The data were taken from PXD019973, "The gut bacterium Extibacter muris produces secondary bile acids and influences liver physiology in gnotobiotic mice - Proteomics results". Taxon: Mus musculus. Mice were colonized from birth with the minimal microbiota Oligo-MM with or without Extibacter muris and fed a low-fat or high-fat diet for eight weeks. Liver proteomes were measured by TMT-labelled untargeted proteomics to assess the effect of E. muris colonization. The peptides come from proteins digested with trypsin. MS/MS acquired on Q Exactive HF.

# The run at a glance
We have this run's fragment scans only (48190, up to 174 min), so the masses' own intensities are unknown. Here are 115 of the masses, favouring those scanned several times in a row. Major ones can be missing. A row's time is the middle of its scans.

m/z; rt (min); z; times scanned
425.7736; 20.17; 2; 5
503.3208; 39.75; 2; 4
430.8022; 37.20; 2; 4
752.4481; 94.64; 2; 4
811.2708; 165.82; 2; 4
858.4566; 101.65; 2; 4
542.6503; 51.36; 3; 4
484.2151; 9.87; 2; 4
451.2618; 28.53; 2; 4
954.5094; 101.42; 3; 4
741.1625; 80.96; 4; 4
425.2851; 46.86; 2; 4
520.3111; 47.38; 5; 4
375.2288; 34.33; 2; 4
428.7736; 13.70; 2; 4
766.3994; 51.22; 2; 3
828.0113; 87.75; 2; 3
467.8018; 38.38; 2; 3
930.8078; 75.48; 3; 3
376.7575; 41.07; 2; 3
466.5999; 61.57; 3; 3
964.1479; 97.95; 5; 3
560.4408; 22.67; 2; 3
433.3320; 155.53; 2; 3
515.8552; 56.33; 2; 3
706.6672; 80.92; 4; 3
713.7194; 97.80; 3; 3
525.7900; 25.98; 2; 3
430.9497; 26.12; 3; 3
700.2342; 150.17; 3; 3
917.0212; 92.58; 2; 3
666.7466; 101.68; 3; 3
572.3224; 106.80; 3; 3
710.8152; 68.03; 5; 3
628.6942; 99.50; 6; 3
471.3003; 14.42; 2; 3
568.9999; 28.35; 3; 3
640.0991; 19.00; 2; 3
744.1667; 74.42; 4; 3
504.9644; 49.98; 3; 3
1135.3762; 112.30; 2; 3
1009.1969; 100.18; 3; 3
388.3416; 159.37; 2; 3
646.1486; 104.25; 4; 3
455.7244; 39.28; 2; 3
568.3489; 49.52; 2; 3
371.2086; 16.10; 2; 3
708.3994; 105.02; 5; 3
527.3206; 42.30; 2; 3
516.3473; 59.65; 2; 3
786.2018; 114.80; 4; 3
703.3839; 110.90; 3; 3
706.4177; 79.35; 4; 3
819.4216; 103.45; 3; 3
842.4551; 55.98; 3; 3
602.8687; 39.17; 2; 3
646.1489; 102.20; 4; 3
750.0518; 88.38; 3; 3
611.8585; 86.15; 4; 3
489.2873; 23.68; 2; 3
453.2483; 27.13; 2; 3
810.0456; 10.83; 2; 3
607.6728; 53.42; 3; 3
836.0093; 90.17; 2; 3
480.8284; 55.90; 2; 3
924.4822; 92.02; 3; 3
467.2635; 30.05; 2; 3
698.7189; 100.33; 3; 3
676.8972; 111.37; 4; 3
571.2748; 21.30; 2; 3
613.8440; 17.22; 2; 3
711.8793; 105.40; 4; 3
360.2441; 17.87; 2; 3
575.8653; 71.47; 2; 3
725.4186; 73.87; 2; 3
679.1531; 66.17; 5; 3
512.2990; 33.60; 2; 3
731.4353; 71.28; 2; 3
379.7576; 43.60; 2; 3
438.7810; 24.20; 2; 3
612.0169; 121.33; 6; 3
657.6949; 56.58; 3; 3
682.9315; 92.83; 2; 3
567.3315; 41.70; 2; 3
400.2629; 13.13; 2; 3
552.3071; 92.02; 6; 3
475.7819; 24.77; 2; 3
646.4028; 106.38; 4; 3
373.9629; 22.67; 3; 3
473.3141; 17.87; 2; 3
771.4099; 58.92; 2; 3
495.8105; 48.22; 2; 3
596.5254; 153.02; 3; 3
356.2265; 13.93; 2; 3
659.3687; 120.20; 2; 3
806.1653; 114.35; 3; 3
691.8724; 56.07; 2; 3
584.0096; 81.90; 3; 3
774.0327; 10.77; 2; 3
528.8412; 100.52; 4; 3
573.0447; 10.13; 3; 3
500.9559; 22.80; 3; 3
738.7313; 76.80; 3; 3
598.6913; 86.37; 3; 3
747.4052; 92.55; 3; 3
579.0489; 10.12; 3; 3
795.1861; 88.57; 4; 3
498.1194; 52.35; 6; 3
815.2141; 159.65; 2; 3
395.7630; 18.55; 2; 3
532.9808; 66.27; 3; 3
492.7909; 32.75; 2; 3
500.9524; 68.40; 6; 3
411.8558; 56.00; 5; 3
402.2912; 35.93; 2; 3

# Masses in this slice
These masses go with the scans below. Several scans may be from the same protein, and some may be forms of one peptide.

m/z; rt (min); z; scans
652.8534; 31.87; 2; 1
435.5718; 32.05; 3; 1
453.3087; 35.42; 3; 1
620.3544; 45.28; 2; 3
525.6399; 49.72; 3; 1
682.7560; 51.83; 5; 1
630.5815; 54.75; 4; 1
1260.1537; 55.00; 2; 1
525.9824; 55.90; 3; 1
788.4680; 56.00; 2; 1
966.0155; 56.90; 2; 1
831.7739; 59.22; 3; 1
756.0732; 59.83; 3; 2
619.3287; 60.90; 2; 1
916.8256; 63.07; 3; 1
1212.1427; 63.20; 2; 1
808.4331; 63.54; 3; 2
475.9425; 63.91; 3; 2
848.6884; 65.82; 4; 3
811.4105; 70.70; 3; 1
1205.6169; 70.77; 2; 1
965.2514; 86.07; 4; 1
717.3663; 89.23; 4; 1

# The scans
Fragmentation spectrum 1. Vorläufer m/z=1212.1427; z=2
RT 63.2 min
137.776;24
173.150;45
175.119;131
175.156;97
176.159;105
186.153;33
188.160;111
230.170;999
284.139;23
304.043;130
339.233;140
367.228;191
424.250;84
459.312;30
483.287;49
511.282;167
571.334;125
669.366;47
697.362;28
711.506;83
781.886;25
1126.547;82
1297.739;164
Labelled peaks: y_1 +R (175.119); y_4 +PWI (571.334); y_8 (1297.739); b_1 +(tmt)-H (367.228); b_2 +G (424.250); b_3 +S (511.282); b_4 +W (697.362); b_9 (1126.547); a_1 (339.233); a_3 (483.287); a_4 (669.366); whole tag (230.170)
Top hit: (tmt)-HGSWGSGLDMHTK(tmt)PWIR
Confidence: 90%
Source protein: Betaine--homocysteine S-methyltransferase 1 (Bhmt, O35490)

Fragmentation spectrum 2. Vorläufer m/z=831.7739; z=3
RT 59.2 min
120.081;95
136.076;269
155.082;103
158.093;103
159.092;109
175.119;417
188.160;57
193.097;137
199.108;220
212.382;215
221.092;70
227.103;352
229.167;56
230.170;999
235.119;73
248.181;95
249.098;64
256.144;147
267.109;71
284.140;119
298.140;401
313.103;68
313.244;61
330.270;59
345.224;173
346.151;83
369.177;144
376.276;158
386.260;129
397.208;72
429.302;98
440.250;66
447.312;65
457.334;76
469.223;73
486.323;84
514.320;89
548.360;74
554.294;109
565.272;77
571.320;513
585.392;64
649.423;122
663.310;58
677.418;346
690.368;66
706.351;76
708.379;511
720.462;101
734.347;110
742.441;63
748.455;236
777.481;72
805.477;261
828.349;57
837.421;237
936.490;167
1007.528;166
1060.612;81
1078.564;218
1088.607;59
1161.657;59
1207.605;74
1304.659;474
Labelled peaks: y_1 +R (175.119); y_3 +AV (345.224); y_5 +PE (571.320); y_6 +H (708.379); y_7 +E (837.421); y_8 +V (936.490); y_9 +A (1007.528); y_10 +A (1078.564); y_11 +E (1207.605); y_12 +P (1304.659); b_2 +GY (221.092); b_4 +VK(tmt) (677.418); b_5 +A (748.455); b_6 +G (805.477); b_8 +PW (1088.607); y_1-NH3 (158.093); y_5-NH3 (554.294); y_6-H2O (690.368); a_2 (193.097); a_4 (649.423); a_5 (720.462); a_6 (777.481); a_8 (1060.612); int. GP (155.082); int. TP (199.108); int. PE (227.103); int. HP (235.119); int. EH-H2O (249.098); int. PW-CO (256.144); int. EH (267.109); int. PW (284.140); int. PEA (298.140); int. PEAA (369.177); int. PEAV (397.208); int. K(tmt)A (429.302); int. VK(tmt) (457.334); int. K(tmt)AG (486.323); int. VK(tmt)AG (585.392); Imm-Y (136.076); Imm-W (159.092); whole tag (230.170)
Top hit: GYVK(tmt)AGPWTPEAAVEHPEAVR
Confidence: 99%
Source protein: Betaine--homocysteine S-methyltransferase 1 (Bhmt, O35490)

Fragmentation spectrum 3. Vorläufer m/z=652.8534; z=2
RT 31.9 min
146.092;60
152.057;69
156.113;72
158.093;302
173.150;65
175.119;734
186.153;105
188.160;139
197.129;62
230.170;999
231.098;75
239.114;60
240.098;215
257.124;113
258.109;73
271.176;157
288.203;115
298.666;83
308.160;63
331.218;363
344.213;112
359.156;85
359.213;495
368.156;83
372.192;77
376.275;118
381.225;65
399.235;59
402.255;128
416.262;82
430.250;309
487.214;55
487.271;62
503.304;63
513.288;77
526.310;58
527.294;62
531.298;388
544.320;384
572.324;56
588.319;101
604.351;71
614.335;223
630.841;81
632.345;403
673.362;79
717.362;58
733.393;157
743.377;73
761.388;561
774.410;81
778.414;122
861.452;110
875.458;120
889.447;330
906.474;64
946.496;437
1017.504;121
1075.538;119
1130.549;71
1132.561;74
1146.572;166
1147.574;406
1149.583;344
Labelled peaks: y_1 +R (175.119); y_2 +L (288.203); y_3 +Q (416.262); y_4 +Q (544.320); y_5 +E (673.362); y_6 +T (774.410); y_7 +T (875.458); y_8 +A (946.496); b_1 +(tmt)-E (359.213); b_2 +A (430.250); b_3 +T (531.298); b_4 +T (632.345); b_5 +E (761.388); b_6 +Q (889.447); b_7 +Q (1017.504); y_1-NH3 (158.093); y_2-NH3 (271.176); y_3-NH3 (399.235); y_4-H2O (526.310); y_4-NH3 (527.294); b_3-H2O (513.288); b_4-H2O (614.335); b_5-H2O (743.377); a_1 (331.218); a_2 (402.255); a_3 (503.304); a_4 (604.351); a_5 (733.393); a_6 (861.452); int. TE (231.098); int. EQ-H2O (240.098); int. QQ (257.124); int. EQ (258.109); int. TEQ (359.156); int. TEQQ (487.214); whole tag (230.170)
Top hit: (tmt)-EATTEQQLR
Confidence: 99%
Source protein: Betaine--homocysteine S-methyltransferase 1 (Bhmt, O35490)

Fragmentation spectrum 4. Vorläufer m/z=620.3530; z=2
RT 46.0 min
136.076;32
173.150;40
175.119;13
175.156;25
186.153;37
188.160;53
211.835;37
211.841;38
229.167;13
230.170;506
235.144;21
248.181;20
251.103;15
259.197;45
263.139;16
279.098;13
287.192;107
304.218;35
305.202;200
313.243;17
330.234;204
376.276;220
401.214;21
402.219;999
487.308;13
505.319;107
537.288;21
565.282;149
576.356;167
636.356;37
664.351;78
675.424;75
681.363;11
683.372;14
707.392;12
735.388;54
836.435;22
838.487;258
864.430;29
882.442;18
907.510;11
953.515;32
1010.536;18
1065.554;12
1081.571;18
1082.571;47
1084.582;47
Labelled peaks: y_1 +K(tmt) (376.276); y_2 +E (505.319); y_3 +A (576.356); y_4 +V (675.424); y_5 +Y (838.487); y_6 +N(deam) (953.515); b_1 +(tmt)-G (287.192); b_2 +N(deam) (402.219); b_3 +Y (565.282); b_4 +V (664.351); b_5 +A (735.388); b_6 +E (864.430); y_2-H2O (487.308); a_1 (259.197); a_3 (537.288); a_4 (636.356); a_5 (707.392); a_6 (836.435); int. YV-CO (235.144); int. N(deam)Y-CO (251.103); int. YV (263.139); int. N(deam)Y (279.098); Imm-Y (136.076); whole tag (230.170)
Top hit: (tmt)-GN(deam)YVAEK(tmt)
Confidence: 99%
Source protein: Betaine--homocysteine S-methyltransferase 1 (Bhmt, O35490)

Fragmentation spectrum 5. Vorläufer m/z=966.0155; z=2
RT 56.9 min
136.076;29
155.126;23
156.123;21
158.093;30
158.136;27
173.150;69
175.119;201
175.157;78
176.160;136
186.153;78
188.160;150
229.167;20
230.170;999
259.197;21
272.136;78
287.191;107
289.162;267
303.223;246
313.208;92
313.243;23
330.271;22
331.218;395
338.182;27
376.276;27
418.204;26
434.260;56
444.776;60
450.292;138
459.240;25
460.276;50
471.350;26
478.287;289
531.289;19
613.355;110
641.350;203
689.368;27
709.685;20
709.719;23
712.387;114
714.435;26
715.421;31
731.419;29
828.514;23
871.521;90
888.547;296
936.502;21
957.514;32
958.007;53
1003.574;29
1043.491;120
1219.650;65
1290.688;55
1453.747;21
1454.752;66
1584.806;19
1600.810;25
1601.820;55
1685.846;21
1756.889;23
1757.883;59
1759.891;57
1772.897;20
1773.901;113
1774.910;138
Labelled peaks: y_1 +R (175.119); y_2 +N (289.162); y_3 +E (418.204); y_4 +L (531.289); y_5 +K(tmt) (888.547); y_6 +D (1003.574); y_8 +SE (1219.650); y_9 +A (1290.688); y_10 +Y (1453.747); y_11 +F (1600.810); b_1 +(tmt)-T (331.218); b_2 +F (478.287); b_3 +Y (641.350); b_4 +A (712.387); b_7 +SED (1043.491); y_1-NH3 (158.093); y_2-NH3 (272.136); y_5-NH3 (871.521); b_2-H2O (460.276); a_1 (303.223); a_2 (450.292); a_3 (613.355); int. K(tmt)L (471.350); int. SEDK(tmt) (689.368); int. K(tmt)LEN (714.435); int. EDK(tmt)L (715.421); Imm-Y (136.076); whole tag (230.170)
Top hit: (tmt)-TFYASEDK(tmt)LENR
Confidence: 99%
Source protein: Betaine--homocysteine S-methyltransferase 1 (Bhmt, O35490)

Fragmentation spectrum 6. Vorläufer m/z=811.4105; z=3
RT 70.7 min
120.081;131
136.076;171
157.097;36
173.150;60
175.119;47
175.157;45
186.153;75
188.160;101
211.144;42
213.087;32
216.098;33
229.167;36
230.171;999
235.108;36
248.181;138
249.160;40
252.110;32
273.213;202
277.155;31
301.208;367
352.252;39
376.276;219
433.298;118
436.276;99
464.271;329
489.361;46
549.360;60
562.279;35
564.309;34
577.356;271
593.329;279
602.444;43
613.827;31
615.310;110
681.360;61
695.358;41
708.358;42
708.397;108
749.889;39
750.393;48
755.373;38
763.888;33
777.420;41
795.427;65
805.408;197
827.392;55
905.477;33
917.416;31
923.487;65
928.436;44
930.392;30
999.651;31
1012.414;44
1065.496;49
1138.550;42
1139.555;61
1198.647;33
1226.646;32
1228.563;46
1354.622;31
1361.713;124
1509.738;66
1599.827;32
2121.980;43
Labelled peaks: y_1 +K(tmt) (376.276); y_2 +G (433.298); y_3 +C(cam) (593.329); y_5 +PD(na) (827.392); y_6 +T (928.436); y_7 +H (1065.496); y_8 +Y (1228.563); y_11 +PLA (1509.738); y_11 2+ (755.373); b_1 +(tmt)-A (301.208); b_2 +Y (464.271); b_3 +L (577.356); b_4 +M (708.397); b_5 +S (795.427); b_6 +Q (923.487); b_5-H2O (777.420); b_6-H2O (905.477); a_1 (273.213); a_2 (436.276); a_3 (549.360); p-H2O 3+ (805.408); int. PL (211.144); int. SQ (216.098); int. AY (235.108); int. YL-CO (249.160); int. YL (277.155); Imm-Y (136.076); whole tag (230.171)
Top hit: (tmt)-AYLMSQPLAYHTPDC(cam)GK(tmt) plus a sodium ion in place of a proton (+21.982 Da), site not determined
Confidence: 90%
Source protein: Betaine--homocysteine S-methyltransferase 1 (Bhmt, O35490)

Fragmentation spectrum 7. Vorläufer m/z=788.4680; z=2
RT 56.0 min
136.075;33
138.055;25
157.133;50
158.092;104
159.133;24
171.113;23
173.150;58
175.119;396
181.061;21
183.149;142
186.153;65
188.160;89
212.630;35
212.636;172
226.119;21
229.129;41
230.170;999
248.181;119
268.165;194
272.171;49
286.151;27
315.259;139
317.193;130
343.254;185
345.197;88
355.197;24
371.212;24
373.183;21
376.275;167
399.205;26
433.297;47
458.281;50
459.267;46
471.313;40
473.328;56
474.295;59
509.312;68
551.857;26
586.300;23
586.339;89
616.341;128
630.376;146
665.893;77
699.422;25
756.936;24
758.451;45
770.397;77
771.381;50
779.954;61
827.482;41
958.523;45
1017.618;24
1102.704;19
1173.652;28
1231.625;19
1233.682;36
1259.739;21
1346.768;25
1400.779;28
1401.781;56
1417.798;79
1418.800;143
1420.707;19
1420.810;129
Labelled peaks: y_1 +R (175.119); y_3 +AA (317.193); y_6 +GLE (616.341); y_9 +MK(tmt)E (1233.682); b_1 +(tmt)-L (343.254); b_2 +M (474.295); b_5 +K(tmt)EG (1017.618); b_5 2+ (509.312); b_7 +LE (1259.739); b_7 2+ (630.376); b_8 2+ +A (665.893); y_1-NH3 (158.092); y_2-NH3 (229.129); a_1 (315.259); p-NH3 2+ (779.954); whole tag (230.170)
Top hit: (tmt)-LMK(tmt)EGLEAAR
Confidence: 99%
Source protein: Betaine--homocysteine S-methyltransferase 1 (Bhmt, O35490)

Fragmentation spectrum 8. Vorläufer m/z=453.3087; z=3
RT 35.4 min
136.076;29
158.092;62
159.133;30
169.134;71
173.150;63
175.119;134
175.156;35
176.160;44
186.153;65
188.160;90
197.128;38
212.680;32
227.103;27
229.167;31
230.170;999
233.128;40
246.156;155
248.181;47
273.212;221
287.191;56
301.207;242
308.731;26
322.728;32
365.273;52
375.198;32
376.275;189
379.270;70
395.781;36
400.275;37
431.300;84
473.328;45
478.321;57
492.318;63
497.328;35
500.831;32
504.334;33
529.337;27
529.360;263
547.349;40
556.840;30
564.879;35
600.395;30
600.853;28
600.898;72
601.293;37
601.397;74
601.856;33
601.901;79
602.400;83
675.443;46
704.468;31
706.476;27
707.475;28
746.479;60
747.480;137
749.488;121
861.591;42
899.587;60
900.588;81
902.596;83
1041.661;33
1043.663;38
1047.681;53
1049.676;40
Labelled peaks: y_1 +K(tmt) (376.275); y_3 2+ +GK(tmt) (395.781); y_4 +A (861.591); y_4 2+ (431.300); y_6 2+ +PV (529.360); b_1 +(tmt)-A (301.207); b_3 +PV (497.328); a_1 (273.212); whole tag (230.170)
Top hit: (tmt)-APVAGK(tmt)K(tmt)
Confidence: 98%
Source protein: Betaine--homocysteine S-methyltransferase 1 (Bhmt, O35490)

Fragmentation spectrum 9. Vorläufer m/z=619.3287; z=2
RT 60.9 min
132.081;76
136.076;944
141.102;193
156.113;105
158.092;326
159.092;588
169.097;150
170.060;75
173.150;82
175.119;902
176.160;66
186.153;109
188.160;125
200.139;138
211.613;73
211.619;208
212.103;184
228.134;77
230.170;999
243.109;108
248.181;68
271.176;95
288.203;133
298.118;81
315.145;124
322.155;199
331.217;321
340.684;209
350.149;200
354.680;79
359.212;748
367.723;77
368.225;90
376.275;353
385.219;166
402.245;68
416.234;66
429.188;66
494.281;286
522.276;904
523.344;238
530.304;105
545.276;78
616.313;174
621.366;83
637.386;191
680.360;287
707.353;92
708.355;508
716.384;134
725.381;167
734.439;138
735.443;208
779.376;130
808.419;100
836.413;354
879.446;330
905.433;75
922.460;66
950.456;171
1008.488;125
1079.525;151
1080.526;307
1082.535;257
Labelled peaks: y_1 +R (175.119); y_2 +L (288.203); y_3 +N (402.245); y_4 +Q (530.304); y_5 +W (716.384); y_6 +Y (879.446); b_1 +(tmt)-E (359.212); b_2 +Y (522.276); b_3 +W (708.355); b_4 +Q (836.413); b_5 +N (950.456); y_1-NH3 (158.092); y_2-NH3 (271.176); y_3-NH3 (385.219); a_1 (331.217); a_2 (494.281); a_3 (680.360); a_4 (808.419); a_5 (922.460); int. NL-CO (200.139); int. NL (228.134); int. QN (243.109); int. WQ (315.145); int. YW-CO (322.155); int. YW (350.149); int. WQN (429.188); Imm-Y (136.076); Imm-W (159.092); whole tag (230.170)
Top hit: (tmt)-EYWQNLR
Confidence: 99%
Source protein: Betaine--homocysteine S-methyltransferase 1 (Bhmt, O35490)

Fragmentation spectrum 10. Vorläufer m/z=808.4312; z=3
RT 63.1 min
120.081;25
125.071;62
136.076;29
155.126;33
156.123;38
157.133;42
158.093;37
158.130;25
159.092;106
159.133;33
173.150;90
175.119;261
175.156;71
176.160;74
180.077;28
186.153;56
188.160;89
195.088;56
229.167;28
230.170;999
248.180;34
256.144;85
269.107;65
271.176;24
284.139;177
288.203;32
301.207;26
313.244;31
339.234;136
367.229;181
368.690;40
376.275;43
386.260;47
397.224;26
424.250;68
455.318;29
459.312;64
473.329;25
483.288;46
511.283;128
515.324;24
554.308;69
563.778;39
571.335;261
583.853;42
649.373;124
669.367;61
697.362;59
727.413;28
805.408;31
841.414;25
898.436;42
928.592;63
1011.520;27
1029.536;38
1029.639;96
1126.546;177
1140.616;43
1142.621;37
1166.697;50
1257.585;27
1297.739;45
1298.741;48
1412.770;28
Same neutral mass as scan 1, in a different charge state and at about the same time. Shared peaks include scan 1's b_1, b_2, b_3, b_4, b_9, y_1, y_4 and y_8.
Labelled peaks: y_1 +R (175.119); y_2 +I (288.203); y_4 +PW (571.335); y_5 +K(tmt) (928.592); y_6 +T (1029.639); y_6 2+ (515.324); y_7 +H (1166.697); y_7 2+ (583.853); y_8 +M (1297.739); y_8 2+ (649.373); y_9 +D (1412.770); b_1 +(tmt)-H (367.229); b_2 +G (424.250); b_3 +S (511.283); b_3 2+ (256.144); b_4 +W (697.362); b_6 +GS (841.414); b_7 +G (898.436); b_8 +L (1011.520); b_9 +D (1126.546); b_9 2+ (563.778); b_10 +M (1257.585); y_1-NH3 (158.093); y_2-NH3 (271.176); y_4-NH3 (554.308); b_5-H2O 2+ (368.690); a_1 (339.234); a_3 (483.288); a_4 (669.367); int. MH (269.107); int. PW (284.139); int. PWI (397.224); int. K(tmt)P (455.318); int. TK(tmt) (459.312); int. MHTK(tmt) (727.413); Imm-W (159.092); whole tag (230.170); y_8 iso1 (1298.741)
Top hit: (tmt)-HGSWGSGLDMHTK(tmt)PWIR
Confidence: 99%
Source protein: Betaine--homocysteine S-methyltransferase 1 (Bhmt, O35490)

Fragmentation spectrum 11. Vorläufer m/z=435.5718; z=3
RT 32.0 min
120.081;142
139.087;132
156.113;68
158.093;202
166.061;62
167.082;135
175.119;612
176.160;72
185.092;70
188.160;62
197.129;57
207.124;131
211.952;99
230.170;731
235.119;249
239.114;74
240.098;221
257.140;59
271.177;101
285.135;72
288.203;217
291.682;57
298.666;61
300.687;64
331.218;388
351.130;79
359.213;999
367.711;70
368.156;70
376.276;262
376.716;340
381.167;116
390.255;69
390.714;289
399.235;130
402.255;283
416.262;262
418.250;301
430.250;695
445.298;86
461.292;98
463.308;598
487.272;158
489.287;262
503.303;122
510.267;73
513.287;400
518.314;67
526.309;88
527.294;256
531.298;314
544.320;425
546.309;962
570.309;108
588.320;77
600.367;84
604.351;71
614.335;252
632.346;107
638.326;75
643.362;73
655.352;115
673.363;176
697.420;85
Same neutral mass as scan 3, in a different charge state and at about the same time. Recurring here: scan 3's b_2, b_3, b_4, y_1, y_2, y_3, y_4 and y_5.
Labelled peaks: y_1 +R (175.119); y_2 +L (288.203); y_3 +Q (416.262); y_4 +Q (544.320); y_5 +E (673.363); b_1 +(tmt)-E (359.213); b_2 +A (430.250); b_3 +T (531.298); b_4 +T (632.346); y_1-NH3 (158.093); y_2-NH3 (271.177); y_3-NH3 (399.235); y_4-H2O (526.309); y_4-NH3 (527.294); y_5-H2O (655.352); b_3-H2O (513.287); b_4-H2O (614.335); a_1 (331.218); a_2 (402.255); a_3 (503.303); a_4 (604.351); whole tag (230.170)
Top hit: (tmt)-EATTEQQLR
Confidence: 99%
Source protein: Betaine--homocysteine S-methyltransferase 1 (Bhmt, O35490)

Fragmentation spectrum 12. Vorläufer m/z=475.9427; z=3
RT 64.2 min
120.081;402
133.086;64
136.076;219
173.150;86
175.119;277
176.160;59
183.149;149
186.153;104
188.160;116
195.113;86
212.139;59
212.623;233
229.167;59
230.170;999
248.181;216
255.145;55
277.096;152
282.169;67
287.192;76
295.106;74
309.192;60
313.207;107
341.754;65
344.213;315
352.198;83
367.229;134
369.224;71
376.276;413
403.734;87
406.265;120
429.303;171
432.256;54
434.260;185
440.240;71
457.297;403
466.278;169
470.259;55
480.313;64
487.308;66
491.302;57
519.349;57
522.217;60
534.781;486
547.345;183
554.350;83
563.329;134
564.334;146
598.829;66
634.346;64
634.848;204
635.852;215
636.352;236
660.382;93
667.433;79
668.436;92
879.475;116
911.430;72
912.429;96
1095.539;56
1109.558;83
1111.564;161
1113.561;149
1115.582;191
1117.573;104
Labelled peaks: y_1 +K(tmt) (376.276); y_6 (879.475); y_6 2+ (440.240); b_1 +(tmt)-G (287.192); b_2 +F (434.260); b_3 +L (547.345); a_2 (406.265); a_3 (519.349); Imm-F (120.081); whole tag (230.170)
Top hit: (tmt)-GFLPPASEK(tmt) with a sodium ion in place of a proton (+21.982 Da) (unlocalised)
Confidence: 30%
Source protein: Betaine--homocysteine S-methyltransferase 1 (Bhmt, O35490) (or a close relative), if the peptide is right

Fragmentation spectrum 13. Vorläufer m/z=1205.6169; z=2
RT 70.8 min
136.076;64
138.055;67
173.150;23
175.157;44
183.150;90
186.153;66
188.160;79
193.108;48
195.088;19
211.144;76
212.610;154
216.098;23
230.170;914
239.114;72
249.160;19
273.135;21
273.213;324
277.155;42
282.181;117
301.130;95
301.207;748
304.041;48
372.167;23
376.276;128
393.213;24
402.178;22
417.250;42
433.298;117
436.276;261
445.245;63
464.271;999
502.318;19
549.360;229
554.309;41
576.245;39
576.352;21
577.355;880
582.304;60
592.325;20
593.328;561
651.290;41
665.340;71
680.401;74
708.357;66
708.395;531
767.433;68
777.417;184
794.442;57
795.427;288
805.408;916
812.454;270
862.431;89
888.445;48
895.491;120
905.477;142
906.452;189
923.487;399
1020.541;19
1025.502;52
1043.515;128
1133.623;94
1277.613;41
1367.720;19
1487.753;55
Compared with scan 6, this peptide measures about 21.99 Da lighter. The peaks in common include that scan's b_2, b_3, b_4, b_5, b_6, y_1, y_2 and y_3. Moved by the same mass: scan 6's y_5 to 805.408, y_6 to 906.452, y_7 to 1043.515, y_11 to 1487.753.
Labelled peaks: y_1 +K(tmt) (376.276); y_2 +G (433.298); y_3 +C(cam) (593.328); y_4 +D (708.357); y_5 +P (805.408); y_6 +T (906.452); y_7 +H (1043.515); y_9 +AY (1277.613); y_11 +PL (1487.753); b_1 +(tmt)-A (301.207); b_2 +Y (464.271); b_3 +L (577.355); b_4 +M (708.395); b_5 +S (795.427); b_6 +Q (923.487); b_7 +P (1020.541); b_8 +L (1133.623); b_10 +AY (1367.720); y_6-H2O (888.445); y_7-H2O (1025.502); b_5-H2O (777.417); b_6-H2O (905.477); a_1 (273.213); a_2 (436.276); a_3 (549.360); a_4 (680.401); a_5 (767.433); a_6 (895.491); int. PL-CO (183.150); int. PL (211.144); int. SQ (216.098); int. HT (239.114); int. YL-CO (249.160); int. YH-CO (273.135); int. YL (277.155); int. PLA (282.181); int. YH (301.130); int. AYH (372.167); int. YHT (402.178); int. PLAY (445.245); int. PLAYH (582.304); Imm-Y (136.076); whole tag (230.170)
Top hit: (tmt)-AYLMSQPLAYHTPDC(cam)GK(tmt)
Confidence: 99%
Source protein: Betaine--homocysteine S-methyltransferase 1 (Bhmt, O35490)

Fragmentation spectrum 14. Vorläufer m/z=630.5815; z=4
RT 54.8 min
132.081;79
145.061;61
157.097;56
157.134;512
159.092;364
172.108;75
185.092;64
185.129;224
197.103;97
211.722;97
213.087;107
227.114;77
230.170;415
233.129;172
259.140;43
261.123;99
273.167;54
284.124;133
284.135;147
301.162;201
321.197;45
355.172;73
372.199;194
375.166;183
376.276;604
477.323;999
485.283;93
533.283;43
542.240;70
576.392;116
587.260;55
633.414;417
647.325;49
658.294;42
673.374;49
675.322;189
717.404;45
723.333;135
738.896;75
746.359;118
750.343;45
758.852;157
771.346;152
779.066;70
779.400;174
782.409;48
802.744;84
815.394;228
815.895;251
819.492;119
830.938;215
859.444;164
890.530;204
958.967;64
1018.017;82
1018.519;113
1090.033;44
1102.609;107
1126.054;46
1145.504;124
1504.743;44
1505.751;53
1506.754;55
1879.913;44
Labelled peaks: y_1 +K(tmt) (376.276); y_2 +T (477.323); y_3 +V (576.392); y_4 +G (633.414); y_5 +W (819.492); y_6 +A (890.530); y_8 +PD (1102.609); y_10 2+ +SR (673.374); y_11 2+ +M (738.896); y_12 2+ +S (782.409); y_13 2+ +P (830.938); y_16 2+ +PYN (1018.017); y_19 3+ +SGR (779.066); y_20 3+ +A (802.744); b_2 +IA (185.129); b_5 +SGR (485.283); b_8 +PYN (859.444); b_15 2+ (815.394); a_2 (157.134); int. SG (145.061); int. GV (157.097); int. PS (185.092); int. PD (213.087); int. PY-CO (233.129); int. PY (261.123); int. PDA (284.124); int. SGR (301.162); int. ASGR (372.199); int. PYN (375.166); Imm-W (159.092); whole tag (230.170); y_19 3+ iso1 (779.400); b_15 2+ iso1 (815.895); y_16 2+ iso1 (1018.519)
Top hit: IASGRPYNPSMSRPDAWGVTK(tmt)
Confidence: 99%
Source protein: Betaine--homocysteine S-methyltransferase 1 (Bhmt, O35490)

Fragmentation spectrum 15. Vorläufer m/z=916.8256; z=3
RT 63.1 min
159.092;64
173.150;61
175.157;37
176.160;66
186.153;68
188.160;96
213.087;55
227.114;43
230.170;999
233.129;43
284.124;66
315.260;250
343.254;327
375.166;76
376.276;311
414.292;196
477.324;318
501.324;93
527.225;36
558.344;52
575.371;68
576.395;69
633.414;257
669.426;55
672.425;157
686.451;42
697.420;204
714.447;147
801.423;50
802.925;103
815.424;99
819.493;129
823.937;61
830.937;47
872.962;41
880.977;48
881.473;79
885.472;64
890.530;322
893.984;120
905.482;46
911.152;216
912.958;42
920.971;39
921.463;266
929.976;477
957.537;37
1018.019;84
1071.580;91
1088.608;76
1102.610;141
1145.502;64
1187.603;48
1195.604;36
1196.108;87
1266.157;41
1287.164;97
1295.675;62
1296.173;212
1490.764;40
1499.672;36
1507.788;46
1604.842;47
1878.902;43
Against scan 14, the neutral mass is about 229.16 Da heavier. Recurring here: scan 14's y_2, y_3, y_4, y_5, y_6, y_8, y_13 2+ and y_16 2+. Shifted by that mass, divided by the ion's charge: scan 14's b_2 to 414.292, b_5 to 714.447, b_8 to 1088.608, b_15 2+ to 929.976.
Labelled peaks: y_1 +K(tmt) (376.276); y_2 +T (477.324); y_3 +V (576.395); y_4 +G (633.414); y_5 +W (819.493); y_6 +A (890.530); y_8 +PD (1102.610); y_13 2+ (830.937); y_16 2+ +PYN (1018.019); b_1 +(tmt)-I (343.254); b_2 +A (414.292); b_3 +S (501.324); b_4 +G (558.344); b_5 +R (714.447); b_8 +PYN (1088.608); b_12 (1490.764); b_13 2+ +R (823.937); b_15 2+ +PD (929.976); b_5-NH3 (697.420); b_7-NH3 (957.537); b_8-NH3 (1071.580); b_13-NH3 2+ (815.424); b_15-H2O 2+ (920.971); b_15-NH3 2+ (921.463); a_1 (315.260); a_5 (686.451); p-NH3 3+ (911.152); int. PD (213.087); int. PDA (284.124); int. PYN (375.166); int. PDAWG (527.225); Imm-W (159.092); whole tag (230.170)
Top hit: (tmt)-IASGRPYNPSMSRPDAWGVTK(tmt)
Confidence: 99%
Source protein: Betaine--homocysteine S-methyltransferase 1 (Bhmt, O35490)

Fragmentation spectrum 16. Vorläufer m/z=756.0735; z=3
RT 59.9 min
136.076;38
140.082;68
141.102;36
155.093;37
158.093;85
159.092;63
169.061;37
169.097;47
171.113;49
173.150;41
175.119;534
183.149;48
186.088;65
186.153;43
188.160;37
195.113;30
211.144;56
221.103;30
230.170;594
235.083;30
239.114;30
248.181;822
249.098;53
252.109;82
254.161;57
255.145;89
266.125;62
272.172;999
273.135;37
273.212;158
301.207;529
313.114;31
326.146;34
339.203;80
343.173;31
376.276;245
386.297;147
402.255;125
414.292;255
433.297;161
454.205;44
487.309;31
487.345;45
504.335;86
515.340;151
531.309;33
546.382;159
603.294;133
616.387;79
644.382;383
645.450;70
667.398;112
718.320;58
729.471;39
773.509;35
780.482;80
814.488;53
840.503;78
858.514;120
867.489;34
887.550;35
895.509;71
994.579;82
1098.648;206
Labelled peaks: -
Top hit: unknown

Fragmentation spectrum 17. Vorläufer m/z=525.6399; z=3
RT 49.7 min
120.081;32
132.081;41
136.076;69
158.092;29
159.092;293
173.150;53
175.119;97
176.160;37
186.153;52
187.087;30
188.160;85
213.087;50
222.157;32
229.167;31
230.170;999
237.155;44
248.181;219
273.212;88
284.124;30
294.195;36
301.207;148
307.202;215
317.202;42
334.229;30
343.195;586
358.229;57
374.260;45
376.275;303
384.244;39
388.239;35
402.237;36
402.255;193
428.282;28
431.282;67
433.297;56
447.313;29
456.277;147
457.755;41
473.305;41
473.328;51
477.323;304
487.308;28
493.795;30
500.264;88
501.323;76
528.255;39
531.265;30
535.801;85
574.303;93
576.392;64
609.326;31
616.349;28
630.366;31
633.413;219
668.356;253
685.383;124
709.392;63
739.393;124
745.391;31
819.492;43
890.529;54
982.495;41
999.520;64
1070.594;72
Compared with scan 14, the neutral mass is about 944.40 Da lighter. Recurring here: scan 14's y_1, y_2, y_3, y_4, y_5 and y_6. Shifted by that mass, divided by the ion's charge: that scan's b_15 2+ to 343.195 (b_4 2+ here).
Labelled peaks: y_1 +K(tmt) (376.275); y_2 +T (477.323); y_3 +V (576.392); y_4 +G (633.413); y_5 +W (819.492); y_6 +A (890.529); b_1 +(tmt)-S (317.202); b_2 +R (473.305); b_2 2+ (237.155); b_4 +PD (685.383); b_4 2+ (343.195); b_7 +AWG (999.520); b_7 2+ (500.264); b_2-NH3 (456.277); b_4-NH3 (668.356); b_5-NH3 (739.393); b_7-NH3 (982.495); int. PD (213.087); int. PDA (284.124); Imm-W (159.092); whole tag (230.170)
Top hit: (tmt)-SRPDAWGVTK(tmt)
Confidence: 99%
Source protein: Betaine--homocysteine S-methyltransferase 1 (Bhmt, O35490)

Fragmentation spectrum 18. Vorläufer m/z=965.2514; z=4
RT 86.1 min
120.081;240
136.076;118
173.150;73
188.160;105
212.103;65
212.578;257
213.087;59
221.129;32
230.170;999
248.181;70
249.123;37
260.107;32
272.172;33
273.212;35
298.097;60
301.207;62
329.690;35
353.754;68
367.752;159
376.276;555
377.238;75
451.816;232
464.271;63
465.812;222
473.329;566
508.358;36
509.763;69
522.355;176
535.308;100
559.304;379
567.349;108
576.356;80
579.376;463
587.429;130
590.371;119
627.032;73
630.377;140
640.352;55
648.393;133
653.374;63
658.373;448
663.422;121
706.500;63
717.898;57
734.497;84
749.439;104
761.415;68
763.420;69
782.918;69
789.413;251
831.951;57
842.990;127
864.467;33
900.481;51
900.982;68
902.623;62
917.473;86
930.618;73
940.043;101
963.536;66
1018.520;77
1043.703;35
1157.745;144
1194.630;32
Labelled peaks: y_1 +K(tmt) (376.276); y_3 +AE (576.356); y_9 2+ (640.352); y_11 2+ +LE (761.415); y_12 2+ +K(tmt) (940.043); y_12 3+ (627.032); b_1 +(tmt)-A (301.207); b_4 +GSN (559.304); b_5 +V (658.373); b_6 +M (789.413); b_7 +Q (917.473); b_8 +T (1018.520); a_1 (273.212); a_5 (630.377); Imm-F (120.081); Imm-Y (136.076); whole tag (230.170)
Top hit: (tmt)-AGSNVMQTFTFYASEDK(tmt)LENRGNYVAEK(tmt) selected as M+1
Confidence: 90%
Source protein: Betaine--homocysteine S-methyltransferase 1 (Bhmt, O35490)

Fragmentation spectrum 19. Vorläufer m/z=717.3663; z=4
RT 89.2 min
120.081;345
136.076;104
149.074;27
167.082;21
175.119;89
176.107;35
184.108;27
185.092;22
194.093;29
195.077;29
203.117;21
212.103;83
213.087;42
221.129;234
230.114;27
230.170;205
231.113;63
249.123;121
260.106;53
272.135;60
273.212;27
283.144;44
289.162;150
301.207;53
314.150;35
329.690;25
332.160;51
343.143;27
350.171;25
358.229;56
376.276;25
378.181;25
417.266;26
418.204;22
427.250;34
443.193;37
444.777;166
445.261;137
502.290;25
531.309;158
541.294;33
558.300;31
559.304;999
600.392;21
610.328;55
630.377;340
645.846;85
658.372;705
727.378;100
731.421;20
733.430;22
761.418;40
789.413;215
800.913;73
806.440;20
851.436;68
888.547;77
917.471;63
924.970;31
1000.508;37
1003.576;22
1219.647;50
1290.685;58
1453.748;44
Against scan 5, the neutral mass is about 935.42 Da heavier. Recurring here: that scan's y_1, y_2, y_3, y_5, y_6, y_8, y_9 and y_10.
Labelled peaks: y_1 +R (175.119); y_2 +N (289.162); y_3 +E (418.204); y_5 +K(tmt)L (888.547); y_5 2+ (444.777); y_6 +D (1003.576); y_6 2+ (502.290); y_8 +SE (1219.647); y_8 2+ (610.328); y_9 +A (1290.685); y_9 2+ (645.846); y_10 +Y (1453.748); y_10 2+ (727.378); y_11 2+ +F (800.913); y_12 2+ +T (851.436); y_13 2+ +F (924.970); b_1 +(tmt)-A (301.207); b_2 +G (358.229); b_3 +S (445.261); b_4 +N (559.304); b_5 +V (658.372); b_6 +M (789.413); b_7 +Q (917.471); y_2-NH3 (272.135); y_7-NH3 2+ (558.300); b_3-H2O (427.250); b_4-H2O (541.294); b_8-H2O (1000.508); a_1 (273.212); a_3 (417.266); a_4 (531.309); a_5 (630.377); a_6 (761.418); int. QT-H2O (212.103); int. TF-CO (221.129); int. QT (230.114); int. TF-H2O (231.113); int. TF (249.123); int. MQ (260.106); int. TFT-H2O (332.160); int. TFT (350.171); int. K(tmt)LE (600.392); Imm-F (120.081); Imm-Y (136.076); whole tag (230.170)
Top hit: (tmt)-AGSNVMQTFTFYASEDK(tmt)LENR
Confidence: 99%
Source protein: Betaine--homocysteine S-methyltransferase 1 (Bhmt, O35490)

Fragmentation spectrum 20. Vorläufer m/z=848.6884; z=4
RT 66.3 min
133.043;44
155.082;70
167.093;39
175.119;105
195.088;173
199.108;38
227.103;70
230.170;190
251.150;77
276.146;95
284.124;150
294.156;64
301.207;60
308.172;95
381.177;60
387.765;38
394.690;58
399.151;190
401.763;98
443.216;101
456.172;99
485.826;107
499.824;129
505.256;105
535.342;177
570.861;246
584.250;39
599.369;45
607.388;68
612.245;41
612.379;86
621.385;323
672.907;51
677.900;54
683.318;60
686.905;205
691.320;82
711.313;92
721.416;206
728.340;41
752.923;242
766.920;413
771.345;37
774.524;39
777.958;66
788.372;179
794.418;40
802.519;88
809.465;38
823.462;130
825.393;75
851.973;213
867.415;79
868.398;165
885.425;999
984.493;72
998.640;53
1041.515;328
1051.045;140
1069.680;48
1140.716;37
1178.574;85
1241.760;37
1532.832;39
Labelled peaks: y_1 +R (175.119); y_4 +C(cam)AV (505.256); y_6 +GE (691.320); y_7 +P (788.372); y_7 2+ (394.690); y_8 +P (885.425); y_8 2+ (443.216); y_9 +V (984.493); y_10 +G (1041.515); y_11 +H (1178.574); b_1 +(tmt)-A (301.207); b_4 +SGK(tmt) (802.519); b_4 2+ (401.763); b_6 +PV (998.640); b_6 2+ (499.824); b_7 +A (1069.680); b_7 2+ (535.342); b_8 +A (1140.716); b_8 2+ (570.861); b_9 +T (1241.760); b_9 2+ (621.385); b_10 2+ +M (686.905); b_11 +C(cam) (1532.832); b_11 2+ (766.920); b_12 2+ +I (823.462); b_13 2+ +G (851.973); b_17 2+ (1051.045); y_7-NH3 (771.345); y_8-H2O (867.415); y_8-NH3 (868.398); b_9-H2O 2+ (612.379); b_10-H2O 2+ (677.900); a_4 (774.524); int. GP (155.082); int. HG-CO (167.093); int. HG (195.088); int. PE-CO (199.108); int. PE (227.103); int. LH (251.150); int. GPE (284.124); int. HGV (294.156); int. LHG (308.172); int. PPGE (381.177); int. PEGD (399.151); int. SGK(tmt)P (599.369); int. PPGEC(cam)A (612.245); Imm-C(cam) (133.043); whole tag (230.170)
Top hit: (tmt)-ASGK(tmt)PVAATMC(cam)IGPEGDLHGVPPGEC(cam)AVR
Confidence: 99%
Source protein: Betaine--homocysteine S-methyltransferase 1 (Bhmt, O35490)

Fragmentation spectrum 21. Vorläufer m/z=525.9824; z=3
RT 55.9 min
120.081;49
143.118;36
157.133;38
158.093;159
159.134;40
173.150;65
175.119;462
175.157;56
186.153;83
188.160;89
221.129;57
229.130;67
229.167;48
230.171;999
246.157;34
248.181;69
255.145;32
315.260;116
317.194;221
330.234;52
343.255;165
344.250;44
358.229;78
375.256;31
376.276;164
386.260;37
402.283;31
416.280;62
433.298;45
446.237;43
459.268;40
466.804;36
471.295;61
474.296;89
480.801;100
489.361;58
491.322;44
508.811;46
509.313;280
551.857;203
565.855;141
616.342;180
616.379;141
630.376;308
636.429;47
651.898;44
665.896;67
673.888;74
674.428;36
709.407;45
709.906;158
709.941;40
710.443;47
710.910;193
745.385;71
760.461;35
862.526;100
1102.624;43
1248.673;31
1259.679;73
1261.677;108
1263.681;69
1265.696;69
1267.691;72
The same neutral mass as scan 7, at another charge and at about the same time. Shared peaks include that scan's b_1, b_2, b_5 2+, b_7 2+, b_8 2+, y_1, y_3 and y_6.
Labelled peaks: y_1 +R (175.119); y_2 +A (246.157); y_3 +A (317.194); y_4 +E (446.237); y_6 +GL (616.342); y_7 +E (745.385); b_1 +(tmt)-L (343.255); b_2 +M (474.296); b_3 2+ +K(tmt) (416.280); b_4 2+ +E (480.801); b_5 2+ +G (509.313); b_6 2+ +L (565.855); b_7 2+ +E (630.376); b_8 2+ +A (665.896); y_1-NH3 (158.093); y_2-NH3 (229.130); a_1 (315.260); whole tag (230.171)
Top hit: (tmt)-LMK(tmt)EGLEAAR
Confidence: 99%
Source protein: Betaine--homocysteine S-methyltransferase 1 (Bhmt, O35490)

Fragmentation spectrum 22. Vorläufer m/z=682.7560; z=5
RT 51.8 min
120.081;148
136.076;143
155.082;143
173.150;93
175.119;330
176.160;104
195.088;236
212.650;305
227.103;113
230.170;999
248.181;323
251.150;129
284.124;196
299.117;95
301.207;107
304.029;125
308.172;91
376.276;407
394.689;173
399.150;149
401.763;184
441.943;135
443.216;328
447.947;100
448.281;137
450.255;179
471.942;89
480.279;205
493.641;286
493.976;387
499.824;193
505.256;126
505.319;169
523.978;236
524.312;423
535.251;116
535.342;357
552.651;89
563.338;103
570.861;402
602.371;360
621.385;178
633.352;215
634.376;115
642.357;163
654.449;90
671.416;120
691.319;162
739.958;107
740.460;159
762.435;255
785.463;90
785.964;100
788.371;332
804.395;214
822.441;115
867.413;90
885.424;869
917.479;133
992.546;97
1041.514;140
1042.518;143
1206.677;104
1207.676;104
Labelled peaks: y_1 +R (175.119); y_4 +C(cam)AV (505.256); y_6 +GE (691.319); y_7 +P (788.371); y_7 2+ (394.689); y_8 +P (885.424); y_8 2+ (443.216); y_10 +GV (1041.514); b_1 +(tmt)-A (301.207); b_4 2+ +SGK(tmt) (401.763); b_6 2+ +PV (499.824); b_7 2+ +A (535.342); b_8 2+ +A (570.861); b_9 2+ +T (621.385); y_8-H2O (867.413); int. GPE (284.124); int. LHG (308.172); int. PEGD (399.150); whole tag (230.170); y_10 iso1 (1042.518)
Top hit: (tmt)-ASGK(tmt)PVAATM(ox)C(cam)IGPEGDLHGVPPGEC(cam)AVR selected as M+2
Confidence: 70%
Other possibilities: (tmt)-ASGK(tmt)PVAATMC(cam)IGP(ox)EGDLHGVPPGEC(cam)AVR selected as M+2 [20%]
These differ only in where the modification sits.
Source protein: Betaine--homocysteine S-methyltransferase 1 (Bhmt, O35490)

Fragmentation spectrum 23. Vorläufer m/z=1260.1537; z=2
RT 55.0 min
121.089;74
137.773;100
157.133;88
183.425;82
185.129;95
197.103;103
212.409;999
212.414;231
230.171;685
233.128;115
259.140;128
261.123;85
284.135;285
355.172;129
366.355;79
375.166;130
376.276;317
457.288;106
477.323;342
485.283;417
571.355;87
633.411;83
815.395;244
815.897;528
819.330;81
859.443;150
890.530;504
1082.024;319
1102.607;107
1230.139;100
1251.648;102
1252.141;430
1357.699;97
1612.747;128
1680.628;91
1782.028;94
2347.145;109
Same neutral mass as scan 14, in a different charge state and at about the same time. Shared peaks include scan 14's b_5, b_8, b_15 2+, y_1, y_2, y_4, y_6 and y_8.
Labelled peaks: y_1 +K(tmt) (376.276); y_2 +T (477.323); y_4 +GV (633.411); y_6 +AW (890.530); y_8 +PD (1102.607); b_2 +IA (185.129); b_5 +SGR (485.283); b_8 +PYN (859.443); b_15 2+ (815.395); b_15-NH3 (1612.747); a_2 (157.133); a_5 (457.288); p-NH3 2+ (1251.648); int. PYN (375.166); whole tag (230.171)
Top hit: IASGRPYNPSMSRPDAWGVTK(tmt)
Confidence: 90%
Source protein: Betaine--homocysteine S-methyltransferase 1 (Bhmt, O35490)

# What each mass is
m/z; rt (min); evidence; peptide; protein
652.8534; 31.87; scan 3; (tmt)-EATTEQQLR; Bhmt
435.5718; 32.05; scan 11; (tmt)-EATTEQQLR; Bhmt
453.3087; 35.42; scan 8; (tmt)-APVAGK(tmt)K(tmt); Bhmt
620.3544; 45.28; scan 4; (tmt)-GN(deam)YVAEK(tmt); Bhmt
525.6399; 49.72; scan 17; (tmt)-SRPDAWGVTK(tmt); Bhmt
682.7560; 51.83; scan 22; (tmt)-ASGK(tmt)PVAATM(ox)C(cam)IGPEGDLHGVPPGEC(cam)AVR selected as M+2 (site uncertain); Bhmt
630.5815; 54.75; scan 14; IASGRPYNPSMSRPDAWGVTK(tmt); Bhmt
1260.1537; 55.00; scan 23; IASGRPYNPSMSRPDAWGVTK(tmt); Bhmt
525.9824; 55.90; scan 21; (tmt)-LMK(tmt)EGLEAAR; Bhmt
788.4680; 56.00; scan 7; (tmt)-LMK(tmt)EGLEAAR; Bhmt
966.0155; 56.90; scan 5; (tmt)-TFYASEDK(tmt)LENR; Bhmt
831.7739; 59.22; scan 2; GYVK(tmt)AGPWTPEAAVEHPEAVR; Bhmt
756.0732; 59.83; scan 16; unassigned; -
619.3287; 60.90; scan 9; (tmt)-EYWQNLR; Bhmt
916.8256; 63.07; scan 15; (tmt)-IASGRPYNPSMSRPDAWGVTK(tmt); Bhmt
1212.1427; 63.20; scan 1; (tmt)-HGSWGSGLDMHTK(tmt)PWIR; Bhmt
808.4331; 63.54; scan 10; (tmt)-HGSWGSGLDMHTK(tmt)PWIR; Bhmt
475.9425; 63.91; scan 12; (tmt)-GFLPPASEK(tmt) with a sodium ion in place of a proton (+21.982 Da) (unlocalised) (only a guess); Bhmt (or a close relative), if the peptide is right
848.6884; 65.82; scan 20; (tmt)-ASGK(tmt)PVAATMC(cam)IGPEGDLHGVPPGEC(cam)AVR; Bhmt
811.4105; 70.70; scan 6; (tmt)-AYLMSQPLAYHTPDC(cam)GK(tmt) plus a sodium ion in place of a proton (+21.982 Da), site not determined; Bhmt
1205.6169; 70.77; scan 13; (tmt)-AYLMSQPLAYHTPDC(cam)GK(tmt); Bhmt
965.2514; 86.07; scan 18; (tmt)-AGSNVMQTFTFYASEDK(tmt)LENRGNYVAEK(tmt) selected as M+1; Bhmt
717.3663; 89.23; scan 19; (tmt)-AGSNVMQTFTFYASEDK(tmt)LENR; Bhmt

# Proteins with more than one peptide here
- Scans 1, 2, 3, 4, 5, 6, 7, 8, 9, 10, 11, 13, 14, 15, 17, 18, 19, 20, 21, 22 and 23: 14 peptides of Betaine--homocysteine S-methyltransferase 1 (Bhmt, O35490). These scans cover residues 2-8, 37-57, 66-93, 176-204, 230-239, 242-258, 328-344, 350-377 and 387-395 of its 407 residues. Scan 12 may belong here too.